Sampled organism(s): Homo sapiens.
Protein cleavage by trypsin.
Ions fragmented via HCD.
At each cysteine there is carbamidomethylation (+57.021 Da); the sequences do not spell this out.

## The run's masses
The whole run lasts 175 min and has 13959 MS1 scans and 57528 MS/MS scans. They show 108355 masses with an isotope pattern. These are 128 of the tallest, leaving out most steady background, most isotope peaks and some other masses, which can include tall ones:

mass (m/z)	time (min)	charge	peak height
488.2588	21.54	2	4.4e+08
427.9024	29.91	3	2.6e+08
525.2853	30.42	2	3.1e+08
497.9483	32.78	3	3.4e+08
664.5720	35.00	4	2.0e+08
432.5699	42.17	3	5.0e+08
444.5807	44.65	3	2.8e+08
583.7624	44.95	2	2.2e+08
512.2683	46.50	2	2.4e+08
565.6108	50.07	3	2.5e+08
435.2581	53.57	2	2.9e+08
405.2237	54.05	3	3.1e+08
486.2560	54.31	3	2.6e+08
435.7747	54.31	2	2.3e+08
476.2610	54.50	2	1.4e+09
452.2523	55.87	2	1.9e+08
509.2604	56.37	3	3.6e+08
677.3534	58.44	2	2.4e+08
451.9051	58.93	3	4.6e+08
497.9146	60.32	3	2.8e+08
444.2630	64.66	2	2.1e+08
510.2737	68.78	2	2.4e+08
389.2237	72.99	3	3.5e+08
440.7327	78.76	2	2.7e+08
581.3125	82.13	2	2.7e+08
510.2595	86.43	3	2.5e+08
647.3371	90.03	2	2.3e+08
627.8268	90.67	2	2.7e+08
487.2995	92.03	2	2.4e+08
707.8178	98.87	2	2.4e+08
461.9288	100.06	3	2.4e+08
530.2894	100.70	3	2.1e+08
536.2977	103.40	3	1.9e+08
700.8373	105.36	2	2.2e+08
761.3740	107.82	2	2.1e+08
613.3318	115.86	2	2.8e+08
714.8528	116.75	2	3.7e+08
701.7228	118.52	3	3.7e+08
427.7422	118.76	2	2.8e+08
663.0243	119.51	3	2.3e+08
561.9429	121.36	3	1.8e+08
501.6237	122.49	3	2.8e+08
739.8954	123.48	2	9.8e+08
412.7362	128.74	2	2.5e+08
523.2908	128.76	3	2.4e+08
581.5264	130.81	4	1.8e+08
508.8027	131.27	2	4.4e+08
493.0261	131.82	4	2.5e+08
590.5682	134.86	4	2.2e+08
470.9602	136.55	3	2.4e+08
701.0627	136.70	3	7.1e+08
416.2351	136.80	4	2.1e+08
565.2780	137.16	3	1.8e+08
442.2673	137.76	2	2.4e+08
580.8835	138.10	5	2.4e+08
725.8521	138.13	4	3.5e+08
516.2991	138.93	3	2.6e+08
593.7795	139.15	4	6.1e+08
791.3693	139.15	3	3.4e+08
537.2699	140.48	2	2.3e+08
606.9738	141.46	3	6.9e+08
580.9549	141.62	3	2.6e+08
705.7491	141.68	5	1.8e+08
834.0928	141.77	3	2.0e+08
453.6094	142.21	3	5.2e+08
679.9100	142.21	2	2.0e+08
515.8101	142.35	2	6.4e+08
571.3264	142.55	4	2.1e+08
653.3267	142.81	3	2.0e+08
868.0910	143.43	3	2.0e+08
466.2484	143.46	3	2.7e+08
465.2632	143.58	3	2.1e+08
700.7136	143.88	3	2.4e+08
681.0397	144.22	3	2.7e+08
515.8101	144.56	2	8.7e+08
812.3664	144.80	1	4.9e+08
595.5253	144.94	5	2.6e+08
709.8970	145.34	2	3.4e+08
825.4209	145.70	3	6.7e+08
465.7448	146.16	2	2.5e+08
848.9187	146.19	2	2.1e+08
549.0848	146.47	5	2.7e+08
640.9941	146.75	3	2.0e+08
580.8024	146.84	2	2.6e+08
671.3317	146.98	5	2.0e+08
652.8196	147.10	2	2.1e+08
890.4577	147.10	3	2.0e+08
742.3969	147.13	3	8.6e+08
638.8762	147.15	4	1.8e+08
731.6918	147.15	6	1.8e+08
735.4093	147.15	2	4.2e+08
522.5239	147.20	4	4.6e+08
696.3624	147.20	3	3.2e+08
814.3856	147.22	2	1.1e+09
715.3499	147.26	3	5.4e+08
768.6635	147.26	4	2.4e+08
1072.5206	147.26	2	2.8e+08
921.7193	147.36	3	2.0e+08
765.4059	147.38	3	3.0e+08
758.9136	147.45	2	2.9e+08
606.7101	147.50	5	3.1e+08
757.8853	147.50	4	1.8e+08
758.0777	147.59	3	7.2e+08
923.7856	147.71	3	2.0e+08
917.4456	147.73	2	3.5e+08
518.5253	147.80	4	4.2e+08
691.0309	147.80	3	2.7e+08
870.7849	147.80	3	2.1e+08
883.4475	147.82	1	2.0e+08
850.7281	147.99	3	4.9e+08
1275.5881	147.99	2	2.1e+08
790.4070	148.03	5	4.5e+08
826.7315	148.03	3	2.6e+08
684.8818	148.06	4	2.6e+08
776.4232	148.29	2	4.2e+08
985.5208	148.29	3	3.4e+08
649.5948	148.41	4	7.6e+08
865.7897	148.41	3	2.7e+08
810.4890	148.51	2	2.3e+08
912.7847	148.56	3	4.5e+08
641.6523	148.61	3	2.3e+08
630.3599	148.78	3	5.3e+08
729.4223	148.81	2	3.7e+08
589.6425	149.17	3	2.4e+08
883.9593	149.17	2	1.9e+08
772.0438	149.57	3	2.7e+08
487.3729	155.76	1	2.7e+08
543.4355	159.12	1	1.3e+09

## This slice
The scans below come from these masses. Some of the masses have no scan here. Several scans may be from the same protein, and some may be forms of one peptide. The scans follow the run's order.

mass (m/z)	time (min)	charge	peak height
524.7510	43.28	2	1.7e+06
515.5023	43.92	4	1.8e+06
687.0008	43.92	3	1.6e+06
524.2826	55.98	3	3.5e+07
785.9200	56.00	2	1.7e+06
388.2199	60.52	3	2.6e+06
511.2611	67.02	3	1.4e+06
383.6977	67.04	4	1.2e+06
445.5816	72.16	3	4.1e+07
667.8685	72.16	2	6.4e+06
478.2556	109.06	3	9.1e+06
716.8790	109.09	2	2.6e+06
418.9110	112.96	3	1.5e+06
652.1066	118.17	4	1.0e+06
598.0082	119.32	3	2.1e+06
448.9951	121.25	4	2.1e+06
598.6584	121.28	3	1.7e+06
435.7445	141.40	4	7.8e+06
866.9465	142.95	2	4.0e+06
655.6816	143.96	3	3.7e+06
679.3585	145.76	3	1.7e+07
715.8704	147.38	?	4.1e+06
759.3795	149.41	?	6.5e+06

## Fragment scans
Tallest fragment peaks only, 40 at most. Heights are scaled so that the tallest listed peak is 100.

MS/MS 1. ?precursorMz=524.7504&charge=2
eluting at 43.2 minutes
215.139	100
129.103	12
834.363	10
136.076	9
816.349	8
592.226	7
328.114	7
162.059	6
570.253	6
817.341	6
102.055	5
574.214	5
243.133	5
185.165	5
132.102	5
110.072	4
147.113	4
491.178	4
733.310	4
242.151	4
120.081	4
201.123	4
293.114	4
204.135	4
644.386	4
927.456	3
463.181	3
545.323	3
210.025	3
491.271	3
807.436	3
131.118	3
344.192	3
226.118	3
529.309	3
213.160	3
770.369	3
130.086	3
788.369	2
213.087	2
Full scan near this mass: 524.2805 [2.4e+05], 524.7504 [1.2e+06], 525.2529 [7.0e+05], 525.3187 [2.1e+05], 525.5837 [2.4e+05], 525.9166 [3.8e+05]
Interpreted peaks: {"215.139": "y2 +PV", "570.253": "b5", "733.310": "b6 +Y", "834.363": "b7 +T", "226.118": "b2-NH3", "816.349": "b7-H2O", "817.341": "b7-NH3", "213.087": "internal PD", "328.114": "internal PDD", "491.178": "internal PDDY", "592.226": "internal PDDYT", "136.076": "Imm-Y"}
Matches:
1. KNPDDYTPV	0.70

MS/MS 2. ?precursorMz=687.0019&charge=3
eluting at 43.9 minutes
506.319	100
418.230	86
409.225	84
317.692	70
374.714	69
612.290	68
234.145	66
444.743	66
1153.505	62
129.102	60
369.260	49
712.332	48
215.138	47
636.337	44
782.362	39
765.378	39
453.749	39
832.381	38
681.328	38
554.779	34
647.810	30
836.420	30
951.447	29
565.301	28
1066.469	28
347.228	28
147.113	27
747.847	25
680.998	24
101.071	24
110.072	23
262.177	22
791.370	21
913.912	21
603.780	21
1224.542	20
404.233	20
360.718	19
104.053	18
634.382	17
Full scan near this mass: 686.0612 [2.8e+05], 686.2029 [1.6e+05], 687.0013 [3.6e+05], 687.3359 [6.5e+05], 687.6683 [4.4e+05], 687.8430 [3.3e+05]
Interpreted peaks: {"147.113": "y1 +K", "234.145": "y2 +S", "347.228": "y3 +I", "565.301": "y5 +SM", "636.337": "y6 +A", "765.378": "y7 +E", "836.420": "y8 +A", "951.447": "y9 +D", "1066.469": "y10 +D", "1153.505": "y11 +S", "1224.542": "y12 +A", "369.260": "b3 +RLV", "506.319": "b4 +H", "634.382": "b5 +Q", "317.692": "b5++", "374.714": "b6++ +N", "418.230": "b7++ +S", "453.749": "b8++ +A", "554.779": "b10++ +SD", "612.290": "b11++ +D", "647.810": "b12++ +A", "712.332": "b13++ +E", "747.847": "b14++ +A", "791.370": "b15++ +S", "129.102": "y1-H2O", "409.225": "b7-H2O++", "444.743": "b8-H2O++", "603.780": "b11-NH3++", "782.362": "b15-H2O++", "680.998": "precursor-H2O+++", "681.328": "precursor-NH3+++", "101.071": "Imm-Q", "104.053": "Imm-M", "110.072": "Imm-H"}
Matches:
1. RLVHQNSASDDAEASMISK	0.99

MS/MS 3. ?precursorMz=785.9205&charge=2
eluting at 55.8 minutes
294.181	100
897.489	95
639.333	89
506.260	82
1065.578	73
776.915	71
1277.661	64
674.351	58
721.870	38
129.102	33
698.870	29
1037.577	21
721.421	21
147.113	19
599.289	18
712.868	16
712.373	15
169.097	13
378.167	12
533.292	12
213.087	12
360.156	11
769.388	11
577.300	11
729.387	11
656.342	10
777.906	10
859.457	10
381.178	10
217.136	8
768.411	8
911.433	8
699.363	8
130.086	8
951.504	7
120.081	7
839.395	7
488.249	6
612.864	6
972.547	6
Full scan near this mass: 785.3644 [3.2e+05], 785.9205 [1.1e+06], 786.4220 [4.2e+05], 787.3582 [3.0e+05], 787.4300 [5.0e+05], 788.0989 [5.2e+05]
Interpreted peaks: {"147.113": "y1 +K", "294.181": "y2 +F", "506.260": "y4 +PD", "577.300": "y5 +A", "674.351": "y6 +P", "972.547": "y9 +IGK", "599.289": "b6", "712.373": "b7 +I", "769.388": "b8 +G", "897.489": "b9 +K", "1065.578": "b11 +PA", "533.292": "b11++", "1277.661": "b13 +PD", "639.333": "b13++", "712.868": "b14++ +F", "129.102": "y1-H2O", "130.086": "y1-NH3", "488.249": "y4-H2O", "656.342": "y6-H2O", "1037.577": "a11", "776.915": "precursor-H2O++", "169.097": "internal PA", "213.087": "internal PD", "360.156": "internal PDF", "381.178": "internal PAPD", "120.081": "Imm-F"}
Matches:
1. [Acetyl]-ASGNARIGKPAPDFK	0.99

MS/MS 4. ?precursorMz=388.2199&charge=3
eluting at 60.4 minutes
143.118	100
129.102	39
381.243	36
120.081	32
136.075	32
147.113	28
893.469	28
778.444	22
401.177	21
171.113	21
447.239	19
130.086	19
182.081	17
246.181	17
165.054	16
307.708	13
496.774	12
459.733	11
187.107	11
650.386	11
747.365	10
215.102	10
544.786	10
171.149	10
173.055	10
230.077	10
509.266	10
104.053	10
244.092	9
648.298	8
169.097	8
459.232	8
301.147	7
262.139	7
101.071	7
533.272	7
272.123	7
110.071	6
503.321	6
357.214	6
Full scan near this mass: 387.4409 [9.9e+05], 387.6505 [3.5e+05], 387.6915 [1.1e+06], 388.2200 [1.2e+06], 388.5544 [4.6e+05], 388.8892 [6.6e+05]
Interpreted peaks: {"147.113": "y1 +K", "246.181": "y2 +V", "503.321": "y4 +KE", "650.386": "y5 +F", "778.444": "y7 +GA", "893.469": "y8 +D", "447.239": "y8++", "496.774": "y9++ +V", "171.113": "b2 +AV", "129.102": "y1-H2O", "130.086": "y1-NH3", "357.214": "y3-H2O", "143.118": "a2", "173.055": "internal DG", "187.107": "internal VD-CO", "215.102": "internal VD", "244.092": "internal DGA", "272.123": "internal VDG", "120.081": "Imm-F"}
Matches:
1. AVVDGAFKEVK	0.99

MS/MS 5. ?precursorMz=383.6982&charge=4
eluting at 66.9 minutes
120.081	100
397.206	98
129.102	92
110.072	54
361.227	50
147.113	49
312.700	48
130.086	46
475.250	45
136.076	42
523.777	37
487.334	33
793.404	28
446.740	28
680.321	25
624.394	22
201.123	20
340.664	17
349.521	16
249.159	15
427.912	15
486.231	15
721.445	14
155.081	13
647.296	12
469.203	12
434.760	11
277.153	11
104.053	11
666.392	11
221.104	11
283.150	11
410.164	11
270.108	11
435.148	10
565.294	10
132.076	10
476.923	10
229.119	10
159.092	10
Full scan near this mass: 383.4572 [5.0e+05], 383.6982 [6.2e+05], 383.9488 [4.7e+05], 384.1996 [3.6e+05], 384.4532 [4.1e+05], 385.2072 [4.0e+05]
Interpreted peaks: {"147.113": "y1 +K", "565.294": "y4 +RMM", "283.150": "y4++", "680.321": "y5 +D", "340.664": "y5++", "793.404": "y6 +L", "397.206": "y6++", "446.740": "y7++ +V", "475.250": "y8++ +G", "523.777": "y9++ +P", "349.521": "y9+++", "486.231": "b4", "129.102": "y1-H2O", "130.086": "y1-NH3", "469.203": "b4-NH3", "155.081": "internal PG", "201.123": "internal LD-CO", "229.119": "internal LD", "270.108": "internal DPG", "104.053": "Imm-M"}
Matches:
1. NQKDPGVLDRMMK	0.99

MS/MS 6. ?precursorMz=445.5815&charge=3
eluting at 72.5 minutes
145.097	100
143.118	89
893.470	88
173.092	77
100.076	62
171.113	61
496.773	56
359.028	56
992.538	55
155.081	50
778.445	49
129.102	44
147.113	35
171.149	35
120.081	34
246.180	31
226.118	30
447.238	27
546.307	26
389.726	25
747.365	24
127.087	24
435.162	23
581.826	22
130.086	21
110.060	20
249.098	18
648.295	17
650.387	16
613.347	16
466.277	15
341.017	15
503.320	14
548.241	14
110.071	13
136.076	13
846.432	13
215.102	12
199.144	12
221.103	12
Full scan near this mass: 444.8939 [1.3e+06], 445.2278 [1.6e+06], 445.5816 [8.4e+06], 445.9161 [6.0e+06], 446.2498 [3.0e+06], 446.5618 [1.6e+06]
Relative to scan 4, the neutral mass is about 172.08 Da heavier. Recurring here: scan 4's y1, y2, y4, y5, y7, y8, y8++ and y9++.
Interpreted peaks: {"147.113": "y1 +K", "246.180": "y2 +V", "503.320": "y4 +KE", "650.387": "y5 +F", "778.445": "y7 +GA", "389.726": "y7++", "893.470": "y8 +D", "447.238": "y8++", "992.538": "y9 +V", "496.773": "y9++", "546.307": "y10++ +V", "581.826": "y11++ +A", "173.092": "b2 +AT", "129.102": "y1-H2O", "130.086": "y1-NH3", "155.081": "b2-H2O", "226.118": "b3-H2O", "145.097": "a2", "143.118": "internal AV-CO", "171.113": "internal AV", "171.149": "internal VV-CO", "199.144": "internal VV", "215.102": "internal VD", "120.081": "Imm-F"}
Matches:
1. ATAVVDGAFKEVK	0.99

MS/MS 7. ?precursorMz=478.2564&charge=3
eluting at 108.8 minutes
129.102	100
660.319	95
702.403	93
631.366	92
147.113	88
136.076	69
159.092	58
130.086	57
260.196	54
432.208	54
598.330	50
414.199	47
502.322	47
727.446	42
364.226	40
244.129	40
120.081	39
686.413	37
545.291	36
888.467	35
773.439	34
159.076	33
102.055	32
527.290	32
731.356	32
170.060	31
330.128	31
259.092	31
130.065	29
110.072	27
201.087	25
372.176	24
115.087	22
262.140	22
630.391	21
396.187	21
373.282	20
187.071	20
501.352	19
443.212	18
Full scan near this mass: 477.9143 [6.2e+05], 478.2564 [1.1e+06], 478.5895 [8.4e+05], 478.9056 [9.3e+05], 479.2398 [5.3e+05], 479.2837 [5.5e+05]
Interpreted peaks: {"147.113": "y1 +K", "260.196": "y2 +I", "373.282": "y3 +I", "502.322": "y4 +E", "631.366": "y5 +E", "702.403": "y6 +A", "773.439": "y7 +A", "888.467": "y8 +D", "244.129": "b2 +KD", "432.208": "b4 +ST", "545.291": "b5 +L", "660.319": "b6 +D", "731.356": "b7 +A", "129.102": "y1-H2O", "130.086": "y1-NH3", "414.199": "b4-H2O", "159.076": "internal DA-CO", "187.071": "internal DA", "201.087": "internal AE", "259.092": "internal EE", "330.128": "internal AEE", "372.176": "internal EEI", "443.212": "internal AEEI", "102.055": "Imm-E"}
Matches:
1. KDSTLDAAEEIIK	0.99

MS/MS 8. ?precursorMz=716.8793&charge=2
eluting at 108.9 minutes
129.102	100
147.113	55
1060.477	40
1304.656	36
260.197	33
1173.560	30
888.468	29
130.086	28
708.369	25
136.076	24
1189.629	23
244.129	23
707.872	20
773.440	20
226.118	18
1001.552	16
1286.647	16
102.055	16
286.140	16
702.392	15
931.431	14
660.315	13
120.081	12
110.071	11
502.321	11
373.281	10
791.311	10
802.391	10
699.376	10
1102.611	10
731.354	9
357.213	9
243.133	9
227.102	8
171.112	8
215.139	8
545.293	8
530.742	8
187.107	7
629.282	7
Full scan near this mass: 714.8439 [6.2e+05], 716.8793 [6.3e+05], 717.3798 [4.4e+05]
The same neutral mass as scan 7, at another charge and at about the same time. The peaks in common include scan 7's b7, y1, y2, y3, y4, y6, y7 and y8.
Interpreted peaks: {"147.113": "y1 +K", "260.197": "y2 +I", "373.281": "y3 +I", "502.321": "y4 +E", "702.392": "y6 +AE", "773.440": "y7 +A", "888.468": "y8 +D", "1001.552": "y9 +L", "1102.611": "y10 +T", "1189.629": "y11 +S", "1304.656": "y12 +D", "244.129": "b2 +KD", "545.293": "b5 +STL", "660.315": "b6 +D", "731.354": "b7 +A", "802.391": "b8 +A", "931.431": "b9 +E", "1060.477": "b10 +E", "530.742": "b10++", "1173.560": "b11 +I", "1286.647": "b12 +I", "129.102": "y1-H2O", "130.086": "y1-NH3", "226.118": "b2-H2O", "227.102": "b2-NH3", "707.872": "precursor-H2O++", "708.369": "precursor-NH3++", "215.139": "internal TL", "243.133": "internal EI", "102.055": "Imm-E"}
Matches:
1. KDSTLDAAEEIIK	0.99

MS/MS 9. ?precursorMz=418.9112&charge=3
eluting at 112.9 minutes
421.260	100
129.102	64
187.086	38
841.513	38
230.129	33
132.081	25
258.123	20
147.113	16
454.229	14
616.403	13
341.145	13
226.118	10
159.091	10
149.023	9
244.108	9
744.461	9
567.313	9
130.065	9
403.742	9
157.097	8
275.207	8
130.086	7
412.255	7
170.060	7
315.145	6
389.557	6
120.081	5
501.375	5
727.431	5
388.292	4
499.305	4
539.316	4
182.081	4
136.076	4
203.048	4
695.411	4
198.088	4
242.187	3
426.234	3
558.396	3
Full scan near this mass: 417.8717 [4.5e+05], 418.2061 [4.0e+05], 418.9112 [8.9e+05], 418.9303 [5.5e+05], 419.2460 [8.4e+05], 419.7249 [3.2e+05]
Interpreted peaks: {"147.113": "y1 +K", "275.207": "y2 +K", "388.292": "y3 +I", "501.375": "y4 +L", "616.403": "y5 +D", "744.461": "y6 +Q", "841.513": "y7 +P", "421.260": "y7++", "499.305": "y9++ +GV", "258.123": "b2 +AW", "315.145": "b3 +G", "129.102": "y1-H2O", "130.086": "y1-NH3", "727.431": "y6-NH3", "412.255": "y7-H2O++", "230.129": "a2", "157.097": "internal GV", "226.118": "internal PQ", "242.187": "internal IK", "244.108": "internal WG", "341.145": "internal PQD", "454.229": "internal PQDL", "567.313": "internal PQDLI", "695.411": "internal PQDLIK", "159.091": "Imm-W"}
Matches:
1. AWGVPQDLIKK	0.99

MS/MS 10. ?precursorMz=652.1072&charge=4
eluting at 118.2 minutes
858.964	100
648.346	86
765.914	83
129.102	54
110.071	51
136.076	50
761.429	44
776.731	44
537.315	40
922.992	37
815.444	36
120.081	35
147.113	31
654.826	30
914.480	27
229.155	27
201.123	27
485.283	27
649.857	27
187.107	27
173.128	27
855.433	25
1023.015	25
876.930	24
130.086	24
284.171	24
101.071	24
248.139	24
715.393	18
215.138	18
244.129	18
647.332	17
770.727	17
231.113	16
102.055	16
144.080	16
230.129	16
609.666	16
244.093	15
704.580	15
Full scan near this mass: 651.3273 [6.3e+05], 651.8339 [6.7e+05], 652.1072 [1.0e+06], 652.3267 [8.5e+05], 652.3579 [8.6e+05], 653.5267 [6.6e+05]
Interpreted peaks: {"147.113": "y1 +K", "715.393": "y12++", "765.914": "y13++ +T", "815.444": "y14++ +V", "858.964": "y15++ +S", "922.992": "y16++ +Q", "485.283": "b4", "648.346": "b5 +Y", "761.429": "b6 +L", "129.102": "y1-H2O", "130.086": "y1-NH3", "914.480": "y16-NH3++", "173.128": "internal VT-CO", "187.107": "internal SV", "201.123": "internal VT", "215.138": "internal TL", "101.071": "Imm-Q", "102.055": "Imm-E", "136.076": "Imm-Y"}
Matches:
1. NRTLYLQSVTSIEERTRPNLSK	0.90

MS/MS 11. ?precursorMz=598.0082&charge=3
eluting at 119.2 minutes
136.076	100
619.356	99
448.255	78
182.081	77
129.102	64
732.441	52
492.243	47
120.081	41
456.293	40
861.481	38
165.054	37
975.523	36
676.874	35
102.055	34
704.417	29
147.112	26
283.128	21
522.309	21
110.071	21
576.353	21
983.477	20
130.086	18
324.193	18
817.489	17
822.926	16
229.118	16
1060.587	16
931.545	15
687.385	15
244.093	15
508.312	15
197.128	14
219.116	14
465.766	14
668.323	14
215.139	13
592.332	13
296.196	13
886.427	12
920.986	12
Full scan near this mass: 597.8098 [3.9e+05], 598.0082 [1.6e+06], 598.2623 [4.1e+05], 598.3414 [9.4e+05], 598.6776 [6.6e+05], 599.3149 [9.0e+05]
Interpreted peaks: {"147.112": "y1 +K", "448.255": "y4 +PGF", "576.353": "y5 +K", "704.417": "y6 +Q", "817.489": "y7 +L", "931.545": "y8 +N", "1060.587": "y9 +E", "456.293": "b4", "619.356": "b5 +Y", "732.441": "b6 +L", "861.481": "b7 +E", "975.523": "b8 +N", "129.102": "y1-H2O", "130.086": "y1-NH3", "687.385": "y6-NH3", "592.332": "precursor-NH3+++", "244.093": "internal EN", "102.055": "Imm-E", "120.081": "Imm-F", "136.076": "Imm-Y"}
Matches:
1. RLSVYLENLQKPGFK	0.99

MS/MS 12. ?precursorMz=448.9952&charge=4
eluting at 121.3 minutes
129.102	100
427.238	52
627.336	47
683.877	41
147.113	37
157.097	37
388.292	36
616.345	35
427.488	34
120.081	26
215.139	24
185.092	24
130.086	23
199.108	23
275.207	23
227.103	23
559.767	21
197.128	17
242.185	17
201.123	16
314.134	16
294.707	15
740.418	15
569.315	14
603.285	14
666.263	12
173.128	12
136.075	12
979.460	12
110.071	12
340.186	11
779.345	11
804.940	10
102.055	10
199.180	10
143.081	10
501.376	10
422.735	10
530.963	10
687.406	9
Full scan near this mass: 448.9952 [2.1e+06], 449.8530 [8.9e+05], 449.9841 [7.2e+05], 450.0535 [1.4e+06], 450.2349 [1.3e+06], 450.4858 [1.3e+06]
Interpreted peaks: {"147.113": "y1 +K", "275.207": "y2 +K", "388.292": "y3 +L", "501.376": "y4 +L", "294.707": "y5++ +S", "627.336": "y10++", "683.877": "y11++ +L", "740.418": "y12++ +L", "804.940": "y13++ +E", "569.315": "y14+++ +P", "427.238": "y14++++", "185.092": "b2 +SP", "314.134": "b3 +E", "603.285": "b10++", "129.102": "y1-H2O", "130.086": "y1-NH3", "157.097": "a2", "173.128": "internal SL-CO", "199.108": "internal PE-CO", "201.123": "internal SL", "227.103": "internal PE", "242.185": "internal LK", "340.186": "internal PEL", "102.055": "Imm-E", "136.075": "Imm-Y", "427.488": "y14++++ 13C"}
Matches:
1. SPELLARYCDSLLKK	0.99

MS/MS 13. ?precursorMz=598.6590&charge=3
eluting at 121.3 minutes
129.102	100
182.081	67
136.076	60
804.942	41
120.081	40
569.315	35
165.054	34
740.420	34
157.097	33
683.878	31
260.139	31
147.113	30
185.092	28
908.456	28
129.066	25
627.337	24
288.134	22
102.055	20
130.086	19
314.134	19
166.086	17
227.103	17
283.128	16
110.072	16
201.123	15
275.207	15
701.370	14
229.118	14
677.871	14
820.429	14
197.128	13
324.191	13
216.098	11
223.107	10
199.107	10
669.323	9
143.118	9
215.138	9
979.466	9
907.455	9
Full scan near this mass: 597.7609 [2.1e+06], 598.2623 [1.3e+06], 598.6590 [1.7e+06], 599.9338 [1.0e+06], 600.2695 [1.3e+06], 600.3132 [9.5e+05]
Interpreted peaks: {"147.113": "y1 +K", "275.207": "y2 +K", "627.337": "y10++", "683.878": "y11++ +L", "740.420": "y12++ +L", "804.942": "y13++ +E", "569.315": "y14+++ +P", "185.092": "b2 +SP", "314.134": "b3 +E", "129.102": "y1-H2O", "130.086": "y1-NH3", "157.097": "a2", "102.055": "Imm-E", "136.076": "Imm-Y"}
Matches:
1. SPELLARYCDSLLKK isolated at M+1	0.90

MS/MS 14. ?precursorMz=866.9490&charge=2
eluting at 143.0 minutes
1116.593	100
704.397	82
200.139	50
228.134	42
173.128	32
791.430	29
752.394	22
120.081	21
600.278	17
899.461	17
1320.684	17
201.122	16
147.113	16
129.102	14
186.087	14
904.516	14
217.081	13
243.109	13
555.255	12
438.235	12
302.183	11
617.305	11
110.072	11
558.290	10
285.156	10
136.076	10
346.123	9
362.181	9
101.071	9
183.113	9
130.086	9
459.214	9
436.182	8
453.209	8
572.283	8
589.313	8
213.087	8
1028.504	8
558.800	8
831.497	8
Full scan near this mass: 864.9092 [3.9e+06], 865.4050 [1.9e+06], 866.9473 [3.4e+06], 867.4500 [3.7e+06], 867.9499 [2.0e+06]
Interpreted peaks: {"147.113": "y1 +K", "704.397": "y6", "791.430": "y7 +S", "904.516": "y8 +I", "1116.593": "y10 +PD", "558.800": "y10++", "1320.684": "y12 +GF", "228.134": "b2 +NL", "285.156": "b3 +G", "617.305": "b6 +QGF", "129.102": "y1-H2O", "130.086": "y1-NH3", "453.209": "b5-NH3", "600.278": "b6-NH3", "200.139": "a2", "589.313": "a6", "173.128": "internal IS-CO", "183.113": "internal IS-H2O", "186.087": "internal GQ", "201.122": "internal IS", "213.087": "internal PD", "243.109": "internal GQG", "558.290": "internal PPTYV", "101.071": "Imm-Q", "120.081": "Imm-F", "136.076": "Imm-Y"}
Matches:
1. NLGQGFPDISPPTYVK	0.99

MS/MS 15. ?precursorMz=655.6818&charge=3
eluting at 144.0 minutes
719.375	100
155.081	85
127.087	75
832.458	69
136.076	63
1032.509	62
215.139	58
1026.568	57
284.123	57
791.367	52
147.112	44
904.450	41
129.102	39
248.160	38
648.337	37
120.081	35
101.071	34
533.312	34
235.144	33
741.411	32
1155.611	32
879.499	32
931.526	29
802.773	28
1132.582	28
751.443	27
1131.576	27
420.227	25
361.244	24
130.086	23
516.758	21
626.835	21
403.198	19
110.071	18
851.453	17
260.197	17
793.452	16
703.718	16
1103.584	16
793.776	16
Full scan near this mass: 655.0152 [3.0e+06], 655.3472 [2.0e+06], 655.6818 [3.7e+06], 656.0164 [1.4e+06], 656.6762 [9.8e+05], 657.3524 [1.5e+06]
Interpreted peaks: {"147.112": "y1 +K", "260.197": "y2 +I", "420.227": "y3 +C", "533.312": "y4 +L", "648.337": "y5 +D", "719.375": "y6 +A", "832.458": "y7 +I", "931.526": "y8 +V", "791.367": "b6", "904.450": "b7 +L", "1032.509": "b8 +Q", "516.758": "b8++", "1131.576": "b9 +V", "129.102": "y1-H2O", "130.086": "y1-NH3", "403.198": "y3-NH3", "235.144": "a2", "1103.584": "a9", "101.071": "Imm-Q", "136.076": "Imm-Y", "1132.582": "b9 13C"}
Matches:
1. VYNREELQVIADLCIK isolated at M+2	0.99

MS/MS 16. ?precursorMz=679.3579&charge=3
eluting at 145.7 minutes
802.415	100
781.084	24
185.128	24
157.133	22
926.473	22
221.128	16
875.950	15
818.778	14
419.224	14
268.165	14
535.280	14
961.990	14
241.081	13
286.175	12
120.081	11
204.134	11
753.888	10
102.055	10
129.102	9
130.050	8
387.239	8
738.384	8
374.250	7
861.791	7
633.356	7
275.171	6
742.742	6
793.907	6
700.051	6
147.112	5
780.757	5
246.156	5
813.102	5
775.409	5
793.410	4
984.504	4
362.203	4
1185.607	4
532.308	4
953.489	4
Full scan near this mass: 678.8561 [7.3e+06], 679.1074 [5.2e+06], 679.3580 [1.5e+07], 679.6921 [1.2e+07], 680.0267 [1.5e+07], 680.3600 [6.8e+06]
Interpreted peaks: {"147.112": "y1 +K", "204.134": "y2 +G", "275.171": "y3 +A", "362.203": "y4 +S", "419.224": "y5 +G", "532.308": "y6 +I", "633.356": "y7 +T", "753.888": "y14++", "802.415": "y15++ +P", "875.950": "y16++ +F", "926.473": "y17++ +T", "961.990": "y18++ +A", "185.128": "b2 +IA", "286.175": "b3 +T", "129.102": "y1-H2O", "793.410": "y15-H2O++", "793.907": "y15-NH3++", "268.165": "b3-H2O", "157.133": "a2", "102.055": "Imm-E", "120.081": "Imm-F"}
Matches:
1. IATFPGMWERTITIGSAGK	0.99

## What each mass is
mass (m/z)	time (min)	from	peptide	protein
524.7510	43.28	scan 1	KNPDDYTPV (uncertain)	VCPIP1, if the peptide is right
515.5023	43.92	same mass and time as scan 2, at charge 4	RLVHQNSASDDAEASMISK	CUL1
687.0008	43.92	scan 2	RLVHQNSASDDAEASMISK	CUL1
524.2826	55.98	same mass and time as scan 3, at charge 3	[Acetyl]-ASGNARIGKPAPDFK	PRDX2
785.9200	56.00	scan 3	[Acetyl]-ASGNARIGKPAPDFK	PRDX2
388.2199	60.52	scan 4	AVVDGAFKEVK	PRDX2
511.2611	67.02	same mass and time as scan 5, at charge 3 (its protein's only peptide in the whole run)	NQKDPGVLDRMMK	S100A11 (rests on one peptide)
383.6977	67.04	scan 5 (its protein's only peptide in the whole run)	NQKDPGVLDRMMK	S100A11 (rests on one peptide)
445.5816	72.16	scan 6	ATAVVDGAFKEVK	PRDX2
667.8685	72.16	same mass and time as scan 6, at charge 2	ATAVVDGAFKEVK	PRDX2
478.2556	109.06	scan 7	KDSTLDAAEEIIK	KYAT3
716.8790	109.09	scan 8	KDSTLDAAEEIIK	KYAT3
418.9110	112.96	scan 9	AWGVPQDLIKK	VCPIP1
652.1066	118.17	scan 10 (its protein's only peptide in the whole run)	NRTLYLQSVTSIEERTRPNLSK	UBA3 (rests on one peptide)
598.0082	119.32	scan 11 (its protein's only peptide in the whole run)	RLSVYLENLQKPGFK	TCAIM (rests on one peptide)
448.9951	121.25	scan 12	SPELLARYCDSLLKK	CUL1
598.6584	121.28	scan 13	SPELLARYCDSLLKK isolated at M+1	CUL1
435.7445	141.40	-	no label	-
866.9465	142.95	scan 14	NLGQGFPDISPPTYVK	KYAT3
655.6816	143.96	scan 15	VYNREELQVIADLCIK isolated at M+2	KYAT3
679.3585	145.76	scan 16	IATFPGMWERTITIGSAGK	KYAT3
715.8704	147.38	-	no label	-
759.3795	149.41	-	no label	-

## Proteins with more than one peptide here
- Scans 2, 12 and 13: 2 peptides of Cullin-1 (CUL1, Q13616). These scans cover residues 418-432 and 473-491 of its 776 residues.
- Scans 3, 4 and 6: 3 peptides of Peroxiredoxin-2 (PRDX2, P32119). These scans cover residues 2-29 of its 198 residues.
- Scans 7, 8, 14, 15 and 16: 4 peptides of Kynurenine--oxoglutarate transaminase 3 (KYAT3, Q6YP21). These scans cover residues 67-82, 223-238, 262-280 and 435-447 of its 454 residues.